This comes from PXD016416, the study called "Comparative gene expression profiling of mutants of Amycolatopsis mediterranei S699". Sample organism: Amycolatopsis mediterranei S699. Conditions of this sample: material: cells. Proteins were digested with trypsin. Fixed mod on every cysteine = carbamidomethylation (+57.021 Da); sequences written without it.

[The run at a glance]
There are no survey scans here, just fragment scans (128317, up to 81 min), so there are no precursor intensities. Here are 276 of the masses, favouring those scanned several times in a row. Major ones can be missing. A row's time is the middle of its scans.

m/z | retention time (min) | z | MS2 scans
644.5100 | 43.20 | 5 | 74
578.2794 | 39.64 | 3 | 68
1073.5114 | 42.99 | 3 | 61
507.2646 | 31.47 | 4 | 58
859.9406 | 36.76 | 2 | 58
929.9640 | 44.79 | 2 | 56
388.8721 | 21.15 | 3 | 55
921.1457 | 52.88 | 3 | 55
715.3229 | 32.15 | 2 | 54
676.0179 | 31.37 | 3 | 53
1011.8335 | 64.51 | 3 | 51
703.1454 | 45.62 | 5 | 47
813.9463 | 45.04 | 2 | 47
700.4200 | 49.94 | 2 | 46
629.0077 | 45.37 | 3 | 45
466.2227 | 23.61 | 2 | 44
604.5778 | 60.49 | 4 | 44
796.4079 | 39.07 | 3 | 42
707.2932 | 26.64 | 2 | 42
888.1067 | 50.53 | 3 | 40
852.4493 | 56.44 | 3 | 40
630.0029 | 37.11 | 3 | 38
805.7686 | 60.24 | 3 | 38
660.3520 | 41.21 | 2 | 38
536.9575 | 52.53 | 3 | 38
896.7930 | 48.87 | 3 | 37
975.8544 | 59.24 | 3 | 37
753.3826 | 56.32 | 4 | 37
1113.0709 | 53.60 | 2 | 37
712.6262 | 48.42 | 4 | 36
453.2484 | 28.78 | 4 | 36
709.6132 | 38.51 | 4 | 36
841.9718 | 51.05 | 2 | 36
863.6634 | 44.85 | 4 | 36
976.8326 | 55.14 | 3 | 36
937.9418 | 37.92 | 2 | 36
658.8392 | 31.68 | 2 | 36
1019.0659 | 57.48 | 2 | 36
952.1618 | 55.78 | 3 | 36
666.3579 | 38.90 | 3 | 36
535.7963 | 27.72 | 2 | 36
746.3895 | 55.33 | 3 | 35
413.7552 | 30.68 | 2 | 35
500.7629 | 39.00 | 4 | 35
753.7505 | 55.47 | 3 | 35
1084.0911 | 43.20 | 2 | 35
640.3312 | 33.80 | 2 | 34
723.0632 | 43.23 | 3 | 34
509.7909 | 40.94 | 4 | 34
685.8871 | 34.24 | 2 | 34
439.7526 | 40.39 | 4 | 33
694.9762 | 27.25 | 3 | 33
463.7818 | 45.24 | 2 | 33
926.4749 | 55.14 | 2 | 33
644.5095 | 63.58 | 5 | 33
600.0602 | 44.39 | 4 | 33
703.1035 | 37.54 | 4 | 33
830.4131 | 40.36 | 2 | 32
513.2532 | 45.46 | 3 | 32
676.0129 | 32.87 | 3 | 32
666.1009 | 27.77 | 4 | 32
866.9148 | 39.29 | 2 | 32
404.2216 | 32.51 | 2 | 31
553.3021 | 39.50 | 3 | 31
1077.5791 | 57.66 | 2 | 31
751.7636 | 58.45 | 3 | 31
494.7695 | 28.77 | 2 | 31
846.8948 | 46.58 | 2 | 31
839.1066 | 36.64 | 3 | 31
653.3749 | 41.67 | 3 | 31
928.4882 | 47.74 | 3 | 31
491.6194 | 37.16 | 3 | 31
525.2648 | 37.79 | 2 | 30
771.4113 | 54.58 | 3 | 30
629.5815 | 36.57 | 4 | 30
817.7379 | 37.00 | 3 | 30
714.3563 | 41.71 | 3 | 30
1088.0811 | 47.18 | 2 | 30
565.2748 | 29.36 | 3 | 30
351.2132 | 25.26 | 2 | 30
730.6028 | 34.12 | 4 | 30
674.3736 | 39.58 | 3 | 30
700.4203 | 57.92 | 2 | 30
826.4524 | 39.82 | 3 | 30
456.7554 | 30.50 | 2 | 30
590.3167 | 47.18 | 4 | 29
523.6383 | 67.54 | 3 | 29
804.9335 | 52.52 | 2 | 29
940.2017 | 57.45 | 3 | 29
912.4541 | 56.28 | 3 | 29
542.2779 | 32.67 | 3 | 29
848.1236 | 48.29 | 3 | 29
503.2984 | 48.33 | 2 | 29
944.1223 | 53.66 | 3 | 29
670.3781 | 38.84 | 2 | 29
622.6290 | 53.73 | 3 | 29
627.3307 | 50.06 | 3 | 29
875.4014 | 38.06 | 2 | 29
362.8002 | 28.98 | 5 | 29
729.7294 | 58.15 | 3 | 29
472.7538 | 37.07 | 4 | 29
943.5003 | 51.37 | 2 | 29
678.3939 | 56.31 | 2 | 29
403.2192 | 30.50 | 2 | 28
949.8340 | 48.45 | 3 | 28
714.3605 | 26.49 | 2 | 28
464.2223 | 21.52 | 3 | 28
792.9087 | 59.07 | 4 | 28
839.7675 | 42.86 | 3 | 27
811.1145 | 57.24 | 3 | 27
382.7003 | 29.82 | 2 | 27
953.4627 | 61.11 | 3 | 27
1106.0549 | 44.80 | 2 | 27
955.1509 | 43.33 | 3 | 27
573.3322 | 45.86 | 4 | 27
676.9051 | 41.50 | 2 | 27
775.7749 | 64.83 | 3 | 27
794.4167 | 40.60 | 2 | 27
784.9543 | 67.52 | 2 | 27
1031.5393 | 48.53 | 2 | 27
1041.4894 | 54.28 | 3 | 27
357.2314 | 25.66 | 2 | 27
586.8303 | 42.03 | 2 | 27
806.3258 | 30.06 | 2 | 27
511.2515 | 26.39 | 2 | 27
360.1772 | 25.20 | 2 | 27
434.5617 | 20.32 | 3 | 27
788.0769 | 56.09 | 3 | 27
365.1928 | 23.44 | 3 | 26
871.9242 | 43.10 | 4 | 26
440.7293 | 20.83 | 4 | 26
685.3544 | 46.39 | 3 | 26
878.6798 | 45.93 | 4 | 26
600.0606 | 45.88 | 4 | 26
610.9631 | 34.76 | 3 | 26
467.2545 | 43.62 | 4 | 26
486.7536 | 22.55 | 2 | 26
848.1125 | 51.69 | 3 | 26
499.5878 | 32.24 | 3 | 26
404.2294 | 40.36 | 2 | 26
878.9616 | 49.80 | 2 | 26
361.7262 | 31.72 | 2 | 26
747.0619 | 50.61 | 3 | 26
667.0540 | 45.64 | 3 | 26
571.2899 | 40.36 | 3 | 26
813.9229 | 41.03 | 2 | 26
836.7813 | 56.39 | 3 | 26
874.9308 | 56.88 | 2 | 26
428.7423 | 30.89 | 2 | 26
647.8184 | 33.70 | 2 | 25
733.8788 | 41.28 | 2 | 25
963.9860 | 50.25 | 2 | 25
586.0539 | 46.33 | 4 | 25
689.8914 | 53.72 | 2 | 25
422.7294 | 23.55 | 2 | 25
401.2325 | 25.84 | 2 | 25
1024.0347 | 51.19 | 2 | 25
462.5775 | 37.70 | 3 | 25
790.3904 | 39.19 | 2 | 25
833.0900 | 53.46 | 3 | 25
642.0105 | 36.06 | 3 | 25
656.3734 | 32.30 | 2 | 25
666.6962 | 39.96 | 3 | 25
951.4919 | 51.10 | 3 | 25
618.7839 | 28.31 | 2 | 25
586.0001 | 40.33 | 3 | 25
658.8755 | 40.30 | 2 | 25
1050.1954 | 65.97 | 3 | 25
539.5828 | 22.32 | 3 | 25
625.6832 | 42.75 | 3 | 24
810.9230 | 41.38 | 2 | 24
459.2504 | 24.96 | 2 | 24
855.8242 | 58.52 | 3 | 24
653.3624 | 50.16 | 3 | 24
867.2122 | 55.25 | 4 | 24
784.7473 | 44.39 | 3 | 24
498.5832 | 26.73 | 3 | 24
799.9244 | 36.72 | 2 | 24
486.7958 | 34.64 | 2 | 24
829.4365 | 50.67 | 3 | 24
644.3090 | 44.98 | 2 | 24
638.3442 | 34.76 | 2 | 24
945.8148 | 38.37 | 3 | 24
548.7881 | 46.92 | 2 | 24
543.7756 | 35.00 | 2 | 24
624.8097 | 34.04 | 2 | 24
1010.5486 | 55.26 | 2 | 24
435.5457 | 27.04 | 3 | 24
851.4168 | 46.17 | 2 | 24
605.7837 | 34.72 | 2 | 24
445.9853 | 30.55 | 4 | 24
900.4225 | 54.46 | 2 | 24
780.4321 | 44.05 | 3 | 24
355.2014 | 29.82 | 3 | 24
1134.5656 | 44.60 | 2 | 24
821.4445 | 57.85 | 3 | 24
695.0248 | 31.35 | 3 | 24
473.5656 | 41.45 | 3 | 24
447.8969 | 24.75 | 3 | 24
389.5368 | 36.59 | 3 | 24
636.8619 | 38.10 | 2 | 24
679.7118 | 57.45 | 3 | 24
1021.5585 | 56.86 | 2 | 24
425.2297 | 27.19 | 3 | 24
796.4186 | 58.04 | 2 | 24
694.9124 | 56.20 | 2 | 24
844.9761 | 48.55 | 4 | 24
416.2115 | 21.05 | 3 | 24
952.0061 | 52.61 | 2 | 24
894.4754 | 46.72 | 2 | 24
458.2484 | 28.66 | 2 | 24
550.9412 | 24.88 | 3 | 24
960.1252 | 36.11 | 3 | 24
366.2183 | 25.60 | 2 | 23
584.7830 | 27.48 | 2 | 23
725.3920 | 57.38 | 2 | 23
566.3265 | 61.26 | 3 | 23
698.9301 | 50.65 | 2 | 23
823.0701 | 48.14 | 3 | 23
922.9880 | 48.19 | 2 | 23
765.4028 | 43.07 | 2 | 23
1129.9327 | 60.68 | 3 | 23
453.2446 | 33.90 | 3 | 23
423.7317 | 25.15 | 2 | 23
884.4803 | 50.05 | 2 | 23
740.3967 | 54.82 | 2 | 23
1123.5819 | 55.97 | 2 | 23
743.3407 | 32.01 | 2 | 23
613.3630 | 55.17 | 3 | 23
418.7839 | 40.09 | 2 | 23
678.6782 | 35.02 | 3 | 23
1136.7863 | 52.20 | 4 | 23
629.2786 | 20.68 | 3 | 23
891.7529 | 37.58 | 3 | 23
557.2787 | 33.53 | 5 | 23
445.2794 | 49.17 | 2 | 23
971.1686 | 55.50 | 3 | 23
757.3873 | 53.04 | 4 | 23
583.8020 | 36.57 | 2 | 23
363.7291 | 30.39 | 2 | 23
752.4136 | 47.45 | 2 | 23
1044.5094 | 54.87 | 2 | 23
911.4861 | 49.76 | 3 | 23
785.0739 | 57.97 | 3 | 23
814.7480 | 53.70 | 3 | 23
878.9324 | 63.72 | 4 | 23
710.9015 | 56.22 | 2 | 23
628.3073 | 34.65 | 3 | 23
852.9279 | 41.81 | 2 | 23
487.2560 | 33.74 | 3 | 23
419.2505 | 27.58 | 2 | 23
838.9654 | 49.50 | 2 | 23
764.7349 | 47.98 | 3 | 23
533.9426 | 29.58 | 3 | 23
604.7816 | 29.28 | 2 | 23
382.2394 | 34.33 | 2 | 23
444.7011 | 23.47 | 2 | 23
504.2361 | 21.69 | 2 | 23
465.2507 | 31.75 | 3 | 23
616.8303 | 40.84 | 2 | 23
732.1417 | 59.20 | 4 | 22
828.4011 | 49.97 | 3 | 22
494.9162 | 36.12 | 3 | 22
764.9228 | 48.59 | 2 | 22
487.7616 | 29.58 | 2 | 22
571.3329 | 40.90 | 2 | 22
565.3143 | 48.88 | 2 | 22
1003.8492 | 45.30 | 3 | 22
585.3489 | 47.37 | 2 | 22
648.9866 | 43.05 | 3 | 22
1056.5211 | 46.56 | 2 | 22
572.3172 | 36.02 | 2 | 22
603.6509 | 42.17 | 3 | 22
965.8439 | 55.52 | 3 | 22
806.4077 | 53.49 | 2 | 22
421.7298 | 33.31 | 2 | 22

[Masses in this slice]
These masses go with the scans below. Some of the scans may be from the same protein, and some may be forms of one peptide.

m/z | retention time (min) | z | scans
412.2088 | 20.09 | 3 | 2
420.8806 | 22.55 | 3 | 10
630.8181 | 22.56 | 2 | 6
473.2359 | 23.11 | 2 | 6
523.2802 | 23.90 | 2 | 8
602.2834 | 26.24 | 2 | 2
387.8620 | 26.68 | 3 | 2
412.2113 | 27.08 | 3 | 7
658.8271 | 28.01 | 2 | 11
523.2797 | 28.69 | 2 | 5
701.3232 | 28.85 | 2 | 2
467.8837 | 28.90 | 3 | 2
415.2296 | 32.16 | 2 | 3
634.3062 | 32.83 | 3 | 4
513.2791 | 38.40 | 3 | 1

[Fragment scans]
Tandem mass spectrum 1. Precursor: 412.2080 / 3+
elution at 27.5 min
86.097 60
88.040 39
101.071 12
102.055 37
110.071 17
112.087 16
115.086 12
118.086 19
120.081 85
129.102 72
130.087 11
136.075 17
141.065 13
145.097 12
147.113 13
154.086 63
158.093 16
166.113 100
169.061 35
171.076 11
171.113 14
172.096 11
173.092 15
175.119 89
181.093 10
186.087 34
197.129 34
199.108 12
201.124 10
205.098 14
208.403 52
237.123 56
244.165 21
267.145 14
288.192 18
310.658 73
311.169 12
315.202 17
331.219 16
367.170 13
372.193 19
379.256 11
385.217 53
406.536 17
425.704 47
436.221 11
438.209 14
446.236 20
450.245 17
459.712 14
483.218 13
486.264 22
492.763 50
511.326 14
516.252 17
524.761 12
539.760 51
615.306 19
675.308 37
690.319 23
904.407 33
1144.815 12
Assignments:
y1 175.12
y2 331.22
y2++ 166.11
y4++ 267.15
y5++ 310.66
y7++ 425.70
y8++ 483.22
y9++ 539.76
b3 385.22
b4 486.26
b5 615.31
b8 904.41
y1-NH3 158.09
y4-NH3 516.25
p-NH3+++ 406.54
imm. L/I 86.10
imm. D 88.04
imm. E 102.06
imm. R-NH3 112.09
Peptide: RLDTESSDRR, secure

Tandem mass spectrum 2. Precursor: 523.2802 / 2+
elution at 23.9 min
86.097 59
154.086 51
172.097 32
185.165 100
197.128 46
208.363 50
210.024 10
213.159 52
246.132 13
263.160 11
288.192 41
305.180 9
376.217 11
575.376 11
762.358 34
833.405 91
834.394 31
Assignments:
y3 305.18
y4 376.22
y7 762.36
y8 833.41
b2 213.16
a2 185.17
imm. L/I 86.10
Peptide: VLAEQEAASK, probable

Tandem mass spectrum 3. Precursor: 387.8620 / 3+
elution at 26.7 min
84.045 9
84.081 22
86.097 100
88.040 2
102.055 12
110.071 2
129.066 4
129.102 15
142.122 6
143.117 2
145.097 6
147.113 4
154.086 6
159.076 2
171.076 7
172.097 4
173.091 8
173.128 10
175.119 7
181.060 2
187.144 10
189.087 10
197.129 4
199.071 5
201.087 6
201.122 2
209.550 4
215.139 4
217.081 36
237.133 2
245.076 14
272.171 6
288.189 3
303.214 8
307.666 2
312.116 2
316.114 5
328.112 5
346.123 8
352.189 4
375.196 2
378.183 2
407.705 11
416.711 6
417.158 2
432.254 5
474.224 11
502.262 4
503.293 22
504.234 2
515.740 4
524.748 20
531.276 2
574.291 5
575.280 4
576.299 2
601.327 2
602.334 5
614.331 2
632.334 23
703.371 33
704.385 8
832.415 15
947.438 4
Assignments:
y1 147.11
y2 303.21
y3 432.25
y4 503.29
y5 632.33
y6 703.37
y6++ 352.19
y7 832.42
y7++ 416.71
y8 947.44
y8++ 474.22
y9++ 524.75
b2 215.14
y1-H2O 129.10
y5-H2O++ 307.67
y7-H2O++ 407.71
y9-H2O++ 515.74
b2-H2O 197.13
a2 187.14
internal-EA-CO 173.09
internal-TD-CO 189.09
internal-TD-H2O 199.07
internal-EA 201.09
internal-TD 217.08
internal-DE 245.08
internal-DEA 316.11
internal-TDE-H2O 328.11
internal-TDE 346.12
internal-TDEA 417.16
imm. E-H2O 84.05
imm. K-NH3 84.08
imm. L/I 86.10
imm. D 88.04
imm. E 102.06
Peptide: ITDEAEAERK, secure

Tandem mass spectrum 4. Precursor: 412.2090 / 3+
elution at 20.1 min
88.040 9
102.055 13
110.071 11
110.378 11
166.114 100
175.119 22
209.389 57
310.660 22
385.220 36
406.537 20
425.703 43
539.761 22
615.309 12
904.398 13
The same precursor as scan 1, but 7 min earlier. Recurring here: scan 1's b3, b5, b8, y1, y2++, y5++, y7++ and y9++.
Assignments:
y1 175.12
y2++ 166.11
y5++ 310.66
y7++ 425.70
y9++ 539.76
b3 385.22
b5 615.31
b8 904.40
p-NH3+++ 406.54
imm. D 88.04
imm. E 102.06
Peptide: RLDTESSDRR, secure

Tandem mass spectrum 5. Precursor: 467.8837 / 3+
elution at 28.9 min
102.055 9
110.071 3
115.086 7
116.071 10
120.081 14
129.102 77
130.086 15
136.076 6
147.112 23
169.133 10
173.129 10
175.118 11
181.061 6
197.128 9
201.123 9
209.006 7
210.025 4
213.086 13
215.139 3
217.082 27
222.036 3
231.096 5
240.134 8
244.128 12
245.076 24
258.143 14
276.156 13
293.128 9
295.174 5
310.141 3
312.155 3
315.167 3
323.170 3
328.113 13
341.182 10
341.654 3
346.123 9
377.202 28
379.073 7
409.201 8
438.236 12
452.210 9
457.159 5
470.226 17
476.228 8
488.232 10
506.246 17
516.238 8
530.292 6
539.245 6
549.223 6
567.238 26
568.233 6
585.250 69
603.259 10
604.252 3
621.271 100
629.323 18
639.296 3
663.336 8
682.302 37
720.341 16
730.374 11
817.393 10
Assignments:
y1 147.11
y2 276.16
y3 377.20
y4 506.25
y5 621.27
y6 720.34
y7 817.39
y7++ 409.20
b2 245.08
b4 470.23
b5 585.25
b5++ 293.13
b6 682.30
b6++ 341.65
y1-H2O 129.10
y1-NH3 130.09
y2-H2O 258.14
y4-H2O 488.23
y5-H2O 603.26
y5-NH3 604.25
b4-H2O 452.21
b5-H2O 567.24
a2 217.08
internal-PV-CO 169.13
internal-PV 197.13
internal-PD 213.09
internal-ET 231.10
internal-PDP 310.14
internal-DPV 312.16
internal-DET-H2O 328.11
internal-KPD 341.18
internal-DET 346.12
internal-KPDP 438.24
imm. E 102.06
Peptide: DEKPDPVDETEK, secure

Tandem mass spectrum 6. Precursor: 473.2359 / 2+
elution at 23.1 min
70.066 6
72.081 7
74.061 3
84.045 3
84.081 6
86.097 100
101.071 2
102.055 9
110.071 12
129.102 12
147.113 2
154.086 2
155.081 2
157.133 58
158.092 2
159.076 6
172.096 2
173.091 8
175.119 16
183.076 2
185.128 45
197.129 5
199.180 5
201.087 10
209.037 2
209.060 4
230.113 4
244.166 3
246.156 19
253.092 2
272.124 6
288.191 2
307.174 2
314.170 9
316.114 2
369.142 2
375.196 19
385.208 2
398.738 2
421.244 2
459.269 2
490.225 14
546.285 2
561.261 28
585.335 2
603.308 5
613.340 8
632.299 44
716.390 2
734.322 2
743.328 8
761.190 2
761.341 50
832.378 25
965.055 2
Assignments:
y1 175.12
y2 246.16
y3 375.20
y4 490.23
y5 561.26
y6 632.30
y7 761.34
y8 832.38
b2 185.13
b3 314.17
b4 385.21
y1-NH3 158.09
y7-H2O 743.33
a2 157.13
internal-AE-CO 173.09
internal-AE-H2O 183.08
internal-AE 201.09
internal-AEA 272.12
internal-ADE 316.11
imm. E-H2O 84.05
imm. L/I 86.10
imm. E 102.06
Peptide: LAEAADEAR, secure

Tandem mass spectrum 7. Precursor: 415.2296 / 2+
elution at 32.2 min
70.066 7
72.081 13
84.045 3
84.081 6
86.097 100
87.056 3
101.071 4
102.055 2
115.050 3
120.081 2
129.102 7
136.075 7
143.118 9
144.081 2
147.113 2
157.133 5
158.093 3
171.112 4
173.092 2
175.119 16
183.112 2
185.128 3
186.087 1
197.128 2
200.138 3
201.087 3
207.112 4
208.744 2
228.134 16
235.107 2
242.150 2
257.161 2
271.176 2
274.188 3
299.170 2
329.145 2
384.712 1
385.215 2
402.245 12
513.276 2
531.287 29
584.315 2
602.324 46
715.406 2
Assignments:
y1 175.12
y2 274.19
y3 402.25
y4 531.29
y5 602.32
y6 715.41
b2 115.05
b3 228.13
b4 299.17
y1-NH3 158.09
y2-NH3 257.16
y3-NH3 385.22
y4-H2O 513.28
y5-H2O 584.32
a2 87.06
a3 200.14
a4 271.18
internal-GL-CO 143.12
internal-LA-CO 157.13
internal-GL 171.11
internal-AE-CO 173.09
internal-LA 185.13
internal-AE 201.09
internal-GLA 242.15
internal-AEQ 329.15
imm. V 72.08
imm. E-H2O 84.05
imm. L/I 86.10
imm. Q 101.07
imm. E 102.06
Peptide: GGLAEQVR, secure

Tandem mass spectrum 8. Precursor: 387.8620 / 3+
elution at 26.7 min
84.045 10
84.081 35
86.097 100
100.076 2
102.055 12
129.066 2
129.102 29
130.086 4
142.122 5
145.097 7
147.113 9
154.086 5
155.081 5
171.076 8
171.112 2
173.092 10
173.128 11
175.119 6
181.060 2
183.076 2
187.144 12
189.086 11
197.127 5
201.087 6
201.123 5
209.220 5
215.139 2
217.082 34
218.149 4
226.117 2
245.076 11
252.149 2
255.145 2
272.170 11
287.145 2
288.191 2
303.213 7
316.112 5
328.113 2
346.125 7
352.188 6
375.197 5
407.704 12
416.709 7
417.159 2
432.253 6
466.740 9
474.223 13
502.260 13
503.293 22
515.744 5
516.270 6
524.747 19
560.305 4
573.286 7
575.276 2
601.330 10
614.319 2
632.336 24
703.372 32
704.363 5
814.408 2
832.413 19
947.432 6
Same precursor as scan 3 and at about the same time. Recurring here: scan 3's y5, y6, y6++, y7, y7++, y8, y8++ and y9++.
Assignments:
y1 147.11
y2 303.21
y3 432.25
y4 503.29
y4++ 252.15
y5 632.34
y6 703.37
y6++ 352.19
y7 832.41
y7++ 416.71
y8 947.43
y8++ 474.22
y9++ 524.75
b2 215.14
y1-H2O 129.10
y1-NH3 130.09
y5-H2O 614.32
y7-H2O 814.41
y7-H2O++ 407.70
y9-H2O++ 515.74
b2-H2O 197.13
a2 187.14
internal-EA-CO 173.09
internal-EA-H2O 183.08
internal-TD-CO 189.09
internal-EA 201.09
internal-TD 217.08
internal-DE 245.08
internal-DEA 316.11
internal-TDE-H2O 328.11
internal-TDE 346.13
internal-TDEA 417.16
imm. E-H2O 84.05
imm. K-NH3 84.08
imm. L/I 86.10
imm. E 102.06
Peptide: ITDEAEAERK, secure

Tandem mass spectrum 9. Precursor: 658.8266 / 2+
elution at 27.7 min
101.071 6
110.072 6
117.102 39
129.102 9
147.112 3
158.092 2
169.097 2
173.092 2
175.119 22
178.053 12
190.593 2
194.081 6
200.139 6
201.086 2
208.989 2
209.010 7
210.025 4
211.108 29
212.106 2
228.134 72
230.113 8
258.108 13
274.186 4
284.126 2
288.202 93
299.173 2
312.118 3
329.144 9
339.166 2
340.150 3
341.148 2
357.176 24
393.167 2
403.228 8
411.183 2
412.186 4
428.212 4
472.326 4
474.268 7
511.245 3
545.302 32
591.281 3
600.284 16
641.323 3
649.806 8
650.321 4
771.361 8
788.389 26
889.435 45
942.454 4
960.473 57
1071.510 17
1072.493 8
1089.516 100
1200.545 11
Assignments:
y1 175.12
y2 288.20
y3 403.23
y4 474.27
y5 545.30
y7 788.39
y8 889.44
y9 960.47
y10 1089.52
b2 228.13
b3 357.18
b4 428.21
y1-NH3 158.09
y7-NH3 771.36
y9-H2O 942.45
y10-H2O 1071.51
y10-NH3 1072.49
y11-NH3 1200.55
y11-H2O++ 600.28
b2-NH3 211.11
b3-H2O 339.17
b3-NH3 340.15
b4-NH3 411.18
b5-H2O 511.25
a2 200.14
internal-AT 173.09
internal-EA 201.09
internal-TQ 230.11
internal-QE 258.11
internal-QEA 329.14
imm. Q 101.07
Peptide: VQEATQDAADIR, secure

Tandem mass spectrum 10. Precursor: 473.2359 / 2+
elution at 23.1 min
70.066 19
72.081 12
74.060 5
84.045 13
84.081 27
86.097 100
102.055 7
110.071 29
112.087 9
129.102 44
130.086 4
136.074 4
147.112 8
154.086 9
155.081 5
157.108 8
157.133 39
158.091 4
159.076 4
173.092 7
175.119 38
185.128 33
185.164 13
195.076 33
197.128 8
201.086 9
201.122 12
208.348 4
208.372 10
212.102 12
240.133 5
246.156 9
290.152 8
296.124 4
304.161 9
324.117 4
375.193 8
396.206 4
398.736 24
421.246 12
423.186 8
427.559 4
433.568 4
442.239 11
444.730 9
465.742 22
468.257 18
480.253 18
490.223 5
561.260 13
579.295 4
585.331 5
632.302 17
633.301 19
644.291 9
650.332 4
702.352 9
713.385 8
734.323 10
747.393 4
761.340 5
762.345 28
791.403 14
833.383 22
The same precursor as scan 6 and at about the same time. Recurring here: scan 6's b2, y1, y2, y3, y4, y5, y6 and y7.
Assignments:
y1 175.12
y2 246.16
y3 375.19
y4 490.22
y5 561.26
y6 632.30
y7 761.34
b2 185.13
y1-H2O 157.11
y1-NH3 158.09
a2 157.13
imm. E-H2O 84.05
imm. L/I 86.10
imm. E 102.06
imm. R-NH3 112.09
Peptide: LAEAADEAR, secure

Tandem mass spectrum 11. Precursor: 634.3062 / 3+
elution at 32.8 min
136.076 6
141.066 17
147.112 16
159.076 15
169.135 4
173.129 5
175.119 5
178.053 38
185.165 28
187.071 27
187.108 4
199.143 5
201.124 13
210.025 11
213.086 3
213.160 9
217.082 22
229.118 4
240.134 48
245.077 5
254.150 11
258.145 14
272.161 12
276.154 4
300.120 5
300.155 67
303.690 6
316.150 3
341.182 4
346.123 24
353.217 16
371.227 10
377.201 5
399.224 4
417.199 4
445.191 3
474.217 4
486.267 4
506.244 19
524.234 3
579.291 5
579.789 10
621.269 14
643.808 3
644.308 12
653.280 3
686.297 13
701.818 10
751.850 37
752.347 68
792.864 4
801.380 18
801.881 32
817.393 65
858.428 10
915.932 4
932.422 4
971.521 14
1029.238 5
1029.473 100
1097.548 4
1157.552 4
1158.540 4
Compared with scan 5, the neutral mass is about 499.27 Da heavier. The peaks in common include scan 5's y1, y2, y3, y4, y5 and y7.
Assignments:
y1 147.11
y2 276.15
y3 377.20
y4 506.24
y5 621.27
y7 817.39
y8 932.42
y9 1029.47
y10++ 579.29
y11++ 643.81
y13++ 751.85
y14++ 801.38
b2 187.07
b3 300.16
b4 399.22
y2-H2O 258.15
y14-NH3++ 792.86
a2 159.08
a3 272.16
a4 371.23
internal-VT-CO 173.13
internal-LV-CO 185.17
internal-VT 201.12
internal-PD 213.09
internal-LV 213.16
internal-TD 217.08
internal-DL 229.12
internal-DE 245.08
internal-VTD 316.15
internal-KPD 341.18
internal-TDE 346.12
internal-VTDE 445.19
internal-TDEK 474.22
internal-PDPVD 524.23
internal-PDPVDE 653.28
y13++ isotope 752.35
y14++ isotope 801.88
Peptide: ADLVTDEKPDPVDETEK, secure

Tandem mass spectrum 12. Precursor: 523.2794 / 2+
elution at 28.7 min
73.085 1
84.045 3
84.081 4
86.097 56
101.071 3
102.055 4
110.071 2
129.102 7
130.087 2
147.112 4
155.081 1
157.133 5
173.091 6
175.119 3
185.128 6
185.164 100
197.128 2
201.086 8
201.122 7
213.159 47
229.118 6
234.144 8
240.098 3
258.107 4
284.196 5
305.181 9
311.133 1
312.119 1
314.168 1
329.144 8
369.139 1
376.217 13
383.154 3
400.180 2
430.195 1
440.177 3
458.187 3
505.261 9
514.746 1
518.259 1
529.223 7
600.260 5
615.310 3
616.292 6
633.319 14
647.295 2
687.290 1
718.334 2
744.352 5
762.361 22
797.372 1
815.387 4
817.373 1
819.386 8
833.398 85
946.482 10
Same precursor as scan 2, but 5 min later. The peaks in common include that scan's b2, y3, y4, y7 and y8.
Assignments:
y1 147.11
y2 234.14
y3 305.18
y4 376.22
y5 505.26
y6 633.32
y7 762.36
y8 833.40
y9 946.48
b2 213.16
b3 284.20
y1-H2O 129.10
y1-NH3 130.09
y6-H2O 615.31
y6-NH3 616.29
y7-H2O 744.35
y8-H2O 815.39
a2 185.16
internal-LA-CO 157.13
internal-AE-CO 173.09
internal-LA 185.13
internal-AE 201.09
internal-EQ-H2O 240.10
internal-EQ 258.11
internal-AEQ-H2O 311.13
internal-LAE 314.17
internal-AEQ 329.14
internal-QEAA 400.18
internal-AEQE 458.19
imm. E-H2O 84.05
imm. K-NH3 84.08
imm. L/I 86.10
imm. Q 101.07
imm. E 102.06
Peptide: VLAEQEAASK, secure

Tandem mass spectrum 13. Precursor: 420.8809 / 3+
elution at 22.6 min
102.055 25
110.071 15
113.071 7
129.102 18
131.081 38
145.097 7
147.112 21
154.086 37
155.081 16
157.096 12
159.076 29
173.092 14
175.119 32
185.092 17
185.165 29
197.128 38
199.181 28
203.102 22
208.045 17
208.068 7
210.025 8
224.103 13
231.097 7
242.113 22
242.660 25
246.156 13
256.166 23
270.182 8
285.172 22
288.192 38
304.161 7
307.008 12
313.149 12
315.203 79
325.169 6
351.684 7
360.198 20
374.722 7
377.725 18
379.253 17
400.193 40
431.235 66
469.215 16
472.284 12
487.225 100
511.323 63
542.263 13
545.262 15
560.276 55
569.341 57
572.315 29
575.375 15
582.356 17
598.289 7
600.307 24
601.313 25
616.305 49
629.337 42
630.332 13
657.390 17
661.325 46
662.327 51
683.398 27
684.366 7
Assignments:
y1 175.12
y2 246.16
y3 360.20
y4 431.24
y5 560.28
y6 661.33
b3 400.19
b4 487.23
b5 600.31
y5-H2O 542.26
b4-H2O 469.22
a5 572.32
imm. E 102.06
Peptide: RQDSITEANAR, secure

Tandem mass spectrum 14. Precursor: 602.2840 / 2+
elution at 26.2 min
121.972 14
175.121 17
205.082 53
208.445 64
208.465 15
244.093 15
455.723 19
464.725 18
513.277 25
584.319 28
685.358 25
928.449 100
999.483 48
Assignments:
y2 205.08
b4 513.28
b5 584.32
b6 685.36
b8 928.45
b8++ 464.73
b9 999.48
b8-H2O++ 455.72
internal-QD 244.09
Peptide: RVQEATQDAAD, secure

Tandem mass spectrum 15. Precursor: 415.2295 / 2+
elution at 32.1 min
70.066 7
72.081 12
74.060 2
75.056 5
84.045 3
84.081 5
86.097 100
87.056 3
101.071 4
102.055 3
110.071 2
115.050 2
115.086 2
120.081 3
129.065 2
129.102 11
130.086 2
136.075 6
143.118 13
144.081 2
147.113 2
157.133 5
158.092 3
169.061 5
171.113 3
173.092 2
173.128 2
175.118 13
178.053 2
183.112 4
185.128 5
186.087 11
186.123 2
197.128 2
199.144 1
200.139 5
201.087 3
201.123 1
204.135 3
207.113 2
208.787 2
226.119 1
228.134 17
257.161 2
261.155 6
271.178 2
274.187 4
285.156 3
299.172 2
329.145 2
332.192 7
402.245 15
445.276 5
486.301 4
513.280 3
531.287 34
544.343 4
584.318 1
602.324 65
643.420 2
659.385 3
The same precursor as scan 7 and at about the same time. Recurring here: that scan's b2, b3, b4, y1, y2, y3, y4 and y5.
Assignments:
y1 175.12
y2 274.19
y3 402.25
y4 531.29
y5 602.32
b2 115.05
b3 228.13
b4 299.17
y1-NH3 158.09
y2-NH3 257.16
y4-H2O 513.28
y5-H2O 584.32
a2 87.06
a3 200.14
a4 271.18
internal-GL-CO 143.12
internal-LA-CO 157.13
internal-GL 171.11
internal-AE-CO 173.09
internal-LA 185.13
internal-AE 201.09
internal-AEQ 329.15
imm. V 72.08
imm. E-H2O 84.05
imm. L/I 86.10
imm. Q 101.07
imm. E 102.06
Peptide: GGLAEQVR, probable; or QVAEQVR, outside chance
Different peptides fit this precursor.

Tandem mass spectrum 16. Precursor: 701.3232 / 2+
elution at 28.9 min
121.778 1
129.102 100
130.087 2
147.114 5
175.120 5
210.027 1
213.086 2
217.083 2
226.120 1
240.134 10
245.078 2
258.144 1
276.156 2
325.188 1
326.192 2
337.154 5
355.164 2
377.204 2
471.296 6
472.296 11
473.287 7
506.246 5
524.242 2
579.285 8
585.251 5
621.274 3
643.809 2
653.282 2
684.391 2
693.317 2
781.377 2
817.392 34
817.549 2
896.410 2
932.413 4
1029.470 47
Same neutral mass as scan 5, in a different charge state and at about the same time. The peaks in common include scan 5's b2, b5, y1, y2, y3, y4, y5 and y7.
Assignments:
y1 147.11
y2 276.16
y3 377.20
y4 506.25
y5 621.27
y7 817.39
y8 932.41
y9 1029.47
y10++ 579.29
y11++ 643.81
b2 245.08
b5 585.25
b7 781.38
b8 896.41
y1-H2O 129.10
y1-NH3 130.09
y2-H2O 258.14
b3-H2O 355.16
a2 217.08
internal-PD 213.09
internal-PDPVDE 653.28
Peptide: DEKPDPVDETEK, secure

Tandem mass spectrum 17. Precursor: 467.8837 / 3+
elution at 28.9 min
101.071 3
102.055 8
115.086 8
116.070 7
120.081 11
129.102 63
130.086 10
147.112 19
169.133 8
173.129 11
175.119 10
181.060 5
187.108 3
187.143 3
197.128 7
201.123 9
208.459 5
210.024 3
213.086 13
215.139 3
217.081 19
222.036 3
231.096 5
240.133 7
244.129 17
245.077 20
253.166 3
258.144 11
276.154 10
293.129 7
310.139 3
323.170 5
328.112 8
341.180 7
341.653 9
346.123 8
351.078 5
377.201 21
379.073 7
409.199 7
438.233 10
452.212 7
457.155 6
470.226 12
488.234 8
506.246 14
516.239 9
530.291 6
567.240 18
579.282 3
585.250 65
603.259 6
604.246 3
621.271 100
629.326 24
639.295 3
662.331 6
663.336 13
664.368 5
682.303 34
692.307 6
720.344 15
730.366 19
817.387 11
Same precursor as scan 5 and at about the same time. The peaks in common include scan 5's y1, y2, y3, y4, y5, y6, y7 and y7++.
Assignments:
y1 147.11
y2 276.15
y3 377.20
y4 506.25
y5 621.27
y6 720.34
y7 817.39
y7++ 409.20
y10++ 579.28
b2 245.08
b4 470.23
b5 585.25
b5++ 293.13
b6 682.30
b6++ 341.65
y1-H2O 129.10
y1-NH3 130.09
y2-H2O 258.14
y4-H2O 488.23
y5-H2O 603.26
y5-NH3 604.25
b4-H2O 452.21
b5-H2O 567.24
a2 217.08
internal-PV-CO 169.13
internal-PV 197.13
internal-PD 213.09
internal-ET 231.10
internal-PDP 310.14
internal-DET-H2O 328.11
internal-KPD 341.18
internal-DET 346.12
internal-KPDP 438.23
imm. E 102.06
Peptide: DEKPDPVDETEK, secure

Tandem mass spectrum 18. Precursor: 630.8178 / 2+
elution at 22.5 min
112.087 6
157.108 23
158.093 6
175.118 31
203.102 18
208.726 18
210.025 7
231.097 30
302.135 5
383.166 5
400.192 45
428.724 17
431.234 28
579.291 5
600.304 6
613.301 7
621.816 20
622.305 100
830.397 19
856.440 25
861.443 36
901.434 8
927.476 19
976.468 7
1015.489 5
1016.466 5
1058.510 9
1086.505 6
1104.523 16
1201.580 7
The same neutral mass as scan 13, in a different charge state and at about the same time. Recurring here: scan 13's b3, b5, y1 and y4.
Assignments:
y1 175.12
y4 431.23
y8 861.44
y9 976.47
y10 1104.52
b3 400.19
b5 600.30
b7 830.40
b8 901.43
b10 1086.51
y1-H2O 157.11
y1-NH3 158.09
b3-NH3 383.17
p-H2O++ 621.82
p-NH3++ 622.31
internal-TE-CO 203.10
internal-TE 231.10
internal-TEA 302.14
imm. R-NH3 112.09
Peptide: RQDSITEANAR, secure

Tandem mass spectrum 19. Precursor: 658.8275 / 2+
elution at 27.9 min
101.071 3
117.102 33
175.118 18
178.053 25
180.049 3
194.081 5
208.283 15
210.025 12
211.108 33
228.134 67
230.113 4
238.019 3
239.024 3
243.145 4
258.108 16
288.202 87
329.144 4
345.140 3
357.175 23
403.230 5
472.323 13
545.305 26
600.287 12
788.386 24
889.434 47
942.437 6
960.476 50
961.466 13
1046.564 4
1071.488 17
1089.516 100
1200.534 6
The same precursor as scan 9 and at about the same time. The peaks in common include scan 9's y1, y2, y3, y5, y7, y8, y9 and y10.
Assignments:
y1 175.12
y2 288.20
y3 403.23
y5 545.31
y7 788.39
y8 889.43
y9 960.48
y10 1089.52
b2 228.13
b3 357.18
y11-NH3 1200.53
y11-H2O++ 600.29
b2-NH3 211.11
internal-TQ 230.11
internal-QE 258.11
internal-QEA 329.14
internal-TQD 345.14
imm. Q 101.07
Peptide: VQEATQDAADIR, secure

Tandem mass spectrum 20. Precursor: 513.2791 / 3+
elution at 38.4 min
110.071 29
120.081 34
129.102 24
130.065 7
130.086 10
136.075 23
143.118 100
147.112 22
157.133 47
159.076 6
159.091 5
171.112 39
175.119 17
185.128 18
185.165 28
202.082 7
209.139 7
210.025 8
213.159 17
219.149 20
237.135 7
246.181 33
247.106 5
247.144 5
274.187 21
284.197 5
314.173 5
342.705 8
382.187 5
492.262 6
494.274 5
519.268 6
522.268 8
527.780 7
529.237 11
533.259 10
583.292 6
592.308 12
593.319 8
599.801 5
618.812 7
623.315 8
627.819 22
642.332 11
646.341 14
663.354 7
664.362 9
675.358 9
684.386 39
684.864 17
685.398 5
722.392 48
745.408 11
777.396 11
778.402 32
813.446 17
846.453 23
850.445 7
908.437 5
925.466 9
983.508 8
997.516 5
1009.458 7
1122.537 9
Assignments:
y1 147.11
y2 246.18
y5 533.26
y6 646.34
y7 745.41
y8 846.45
y9 983.51
y9++ 492.26
y10++ 527.78
y12++ 627.82
b2 171.11
b3 284.20
y1-H2O 129.10
y1-NH3 130.09
y10-NH3++ 519.27
y11-H2O++ 583.29
y12-H2O++ 618.81
y13-H2O++ 675.36
a2 143.12
imm. H 110.07
Peptide: AVLAEAHTVLGDDVK, secure

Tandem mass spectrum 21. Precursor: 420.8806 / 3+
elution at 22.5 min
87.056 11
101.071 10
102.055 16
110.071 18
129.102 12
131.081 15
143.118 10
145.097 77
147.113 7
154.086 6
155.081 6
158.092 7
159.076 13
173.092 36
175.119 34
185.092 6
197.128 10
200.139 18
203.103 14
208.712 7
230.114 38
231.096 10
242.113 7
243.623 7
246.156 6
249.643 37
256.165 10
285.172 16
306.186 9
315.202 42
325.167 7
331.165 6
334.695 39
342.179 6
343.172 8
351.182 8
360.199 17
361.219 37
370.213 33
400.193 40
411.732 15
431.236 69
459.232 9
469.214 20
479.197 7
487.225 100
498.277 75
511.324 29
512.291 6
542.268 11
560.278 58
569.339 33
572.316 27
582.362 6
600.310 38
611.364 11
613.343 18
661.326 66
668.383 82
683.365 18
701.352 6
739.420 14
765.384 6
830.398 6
Same precursor as scan 13 and at about the same time. Recurring here: scan 13's b4, b5, y1, y2, y3, y4, y5 and y6.
Assignments:
y1 175.12
y2 246.16
y3 360.20
y4 431.24
y5 560.28
y6 661.33
y6++ 331.17
b3 400.19
b4 487.23
b5 600.31
b6 701.35
b6++ 351.18
b7 830.40
y1-NH3 158.09
y3-NH3 343.17
y5-H2O 542.27
b4-H2O 469.21
b6-H2O++ 342.18
a4 459.23
a5 572.32
imm. N 87.06
imm. Q 101.07
imm. E 102.06
Peptide: RQDSITEANAR, secure
Further peaks fit a co-eluting peptide: TAGLHSVR/2 at m/z 420.74, with b2 173.09, b3 230.11, y3 361.22, y4 498.28, y5 611.36, y6 668.38, y7 739.42

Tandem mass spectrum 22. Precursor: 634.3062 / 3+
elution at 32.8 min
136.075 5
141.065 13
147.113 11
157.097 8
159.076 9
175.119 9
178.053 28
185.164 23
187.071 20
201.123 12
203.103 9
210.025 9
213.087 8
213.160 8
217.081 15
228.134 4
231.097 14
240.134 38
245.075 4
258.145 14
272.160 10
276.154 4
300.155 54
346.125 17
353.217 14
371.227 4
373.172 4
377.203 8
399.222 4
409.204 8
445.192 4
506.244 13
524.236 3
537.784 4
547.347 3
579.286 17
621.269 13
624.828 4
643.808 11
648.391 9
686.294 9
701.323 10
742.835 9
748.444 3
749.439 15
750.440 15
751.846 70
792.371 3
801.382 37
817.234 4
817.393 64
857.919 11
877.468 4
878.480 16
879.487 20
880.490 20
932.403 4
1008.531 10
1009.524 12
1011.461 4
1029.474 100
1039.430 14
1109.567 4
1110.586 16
The same precursor as scan 11 and at about the same time. The peaks in common include that scan's y4, y5, y7, y9, y10++, y11++, y13++ and y14++.
Assignments:
y1 147.11
y2 276.15
y3 377.20
y4 506.24
y5 621.27
y7 817.39
y7++ 409.20
y9 1029.47
y10++ 579.29
y11++ 643.81
y12++ 701.32
y13++ 751.85
y14++ 801.38
y15++ 857.92
b2 187.07
b3 300.16
b4 399.22
y2-H2O 258.15
y9-H2O 1011.46
y13-H2O++ 742.84
y14-H2O++ 792.37
a2 159.08
a3 272.16
a4 371.23
internal-LV-CO 185.16
internal-VT 201.12
internal-ET-CO 203.10
internal-PD 213.09
internal-LV 213.16
internal-TD 217.08
internal-ET 231.10
internal-DE 245.08
internal-TDE 346.13
internal-DEK 373.17
internal-VTDE 445.19
internal-PDPVD 524.24
Peptide: ADLVTDEKPDPVDETEK, secure

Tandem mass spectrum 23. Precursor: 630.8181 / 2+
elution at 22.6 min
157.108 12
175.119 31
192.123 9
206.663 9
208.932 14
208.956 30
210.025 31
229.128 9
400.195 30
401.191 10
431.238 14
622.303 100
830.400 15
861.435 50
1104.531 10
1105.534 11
The same precursor as scan 18 and at about the same time. Shared peaks include scan 18's b3, b7, y1, y4 and y10.
Assignments:
y1 175.12
y4 431.24
y10 1104.53
b3 400.20
b7 830.40
y1-H2O 157.11
y2-NH3 229.13
p-NH3++ 622.30
y10 isotope 1105.53
Peptide: RQDSITEANAR, probable

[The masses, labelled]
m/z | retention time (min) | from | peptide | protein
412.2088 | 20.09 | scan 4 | RLDTESSDRR | Chromosome segregation-related protein (A0A9R0NT11)
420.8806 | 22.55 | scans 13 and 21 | RQDSITEANAR | Chromosome segregation-related protein (A0A9R0NT11)
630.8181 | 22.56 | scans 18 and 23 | RQDSITEANAR | Chromosome segregation-related protein (A0A9R0NT11)
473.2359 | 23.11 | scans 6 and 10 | LAEAADEAR | Chromosome segregation-related protein (A0A9R0NT11)
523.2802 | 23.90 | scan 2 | VLAEQEAASK | Chromosome segregation-related protein (A0A9R0NT11)
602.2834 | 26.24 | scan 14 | RVQEATQDAAD | Chromosome segregation-related protein (A0A9R0NT11)
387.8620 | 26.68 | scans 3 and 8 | ITDEAEAERK | Chromosome segregation-related protein (A0A9R0NT11)
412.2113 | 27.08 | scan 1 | RLDTESSDRR | Chromosome segregation-related protein (A0A9R0NT11)
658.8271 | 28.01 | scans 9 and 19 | VQEATQDAADIR | Chromosome segregation-related protein (A0A9R0NT11)
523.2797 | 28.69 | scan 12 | VLAEQEAASK | Chromosome segregation-related protein (A0A9R0NT11)
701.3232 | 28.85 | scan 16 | DEKPDPVDETEK | Chromosome segregation-related protein (A0A9R0NT11)
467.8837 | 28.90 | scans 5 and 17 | DEKPDPVDETEK | Chromosome segregation-related protein (A0A9R0NT11)
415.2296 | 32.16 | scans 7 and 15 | GGLAEQVR | Chromosome segregation-related protein (A0A9R0NT11)
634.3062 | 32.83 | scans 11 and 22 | ADLVTDEKPDPVDETEK | Chromosome segregation-related protein (A0A9R0NT11)
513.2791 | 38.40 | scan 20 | AVLAEAHTVLGDDVK | Chromosome segregation-related protein (A0A9R0NT11)

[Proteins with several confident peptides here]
- Scans 1, 2, 3, 4, 5, 6, 7, 8, 9, 10, 11, 12, 13, 14, 15, 16, 17, 18, 19, 20, 21, 22 and 23: 11 peptides of Chromosome segregation-related protein (RAM_07990, A0A9R0NT11). These scans cover residues 154-173, 194-203, 209-221, 250-269, 298-305, 309-323 and 330-346 of its 402 residues.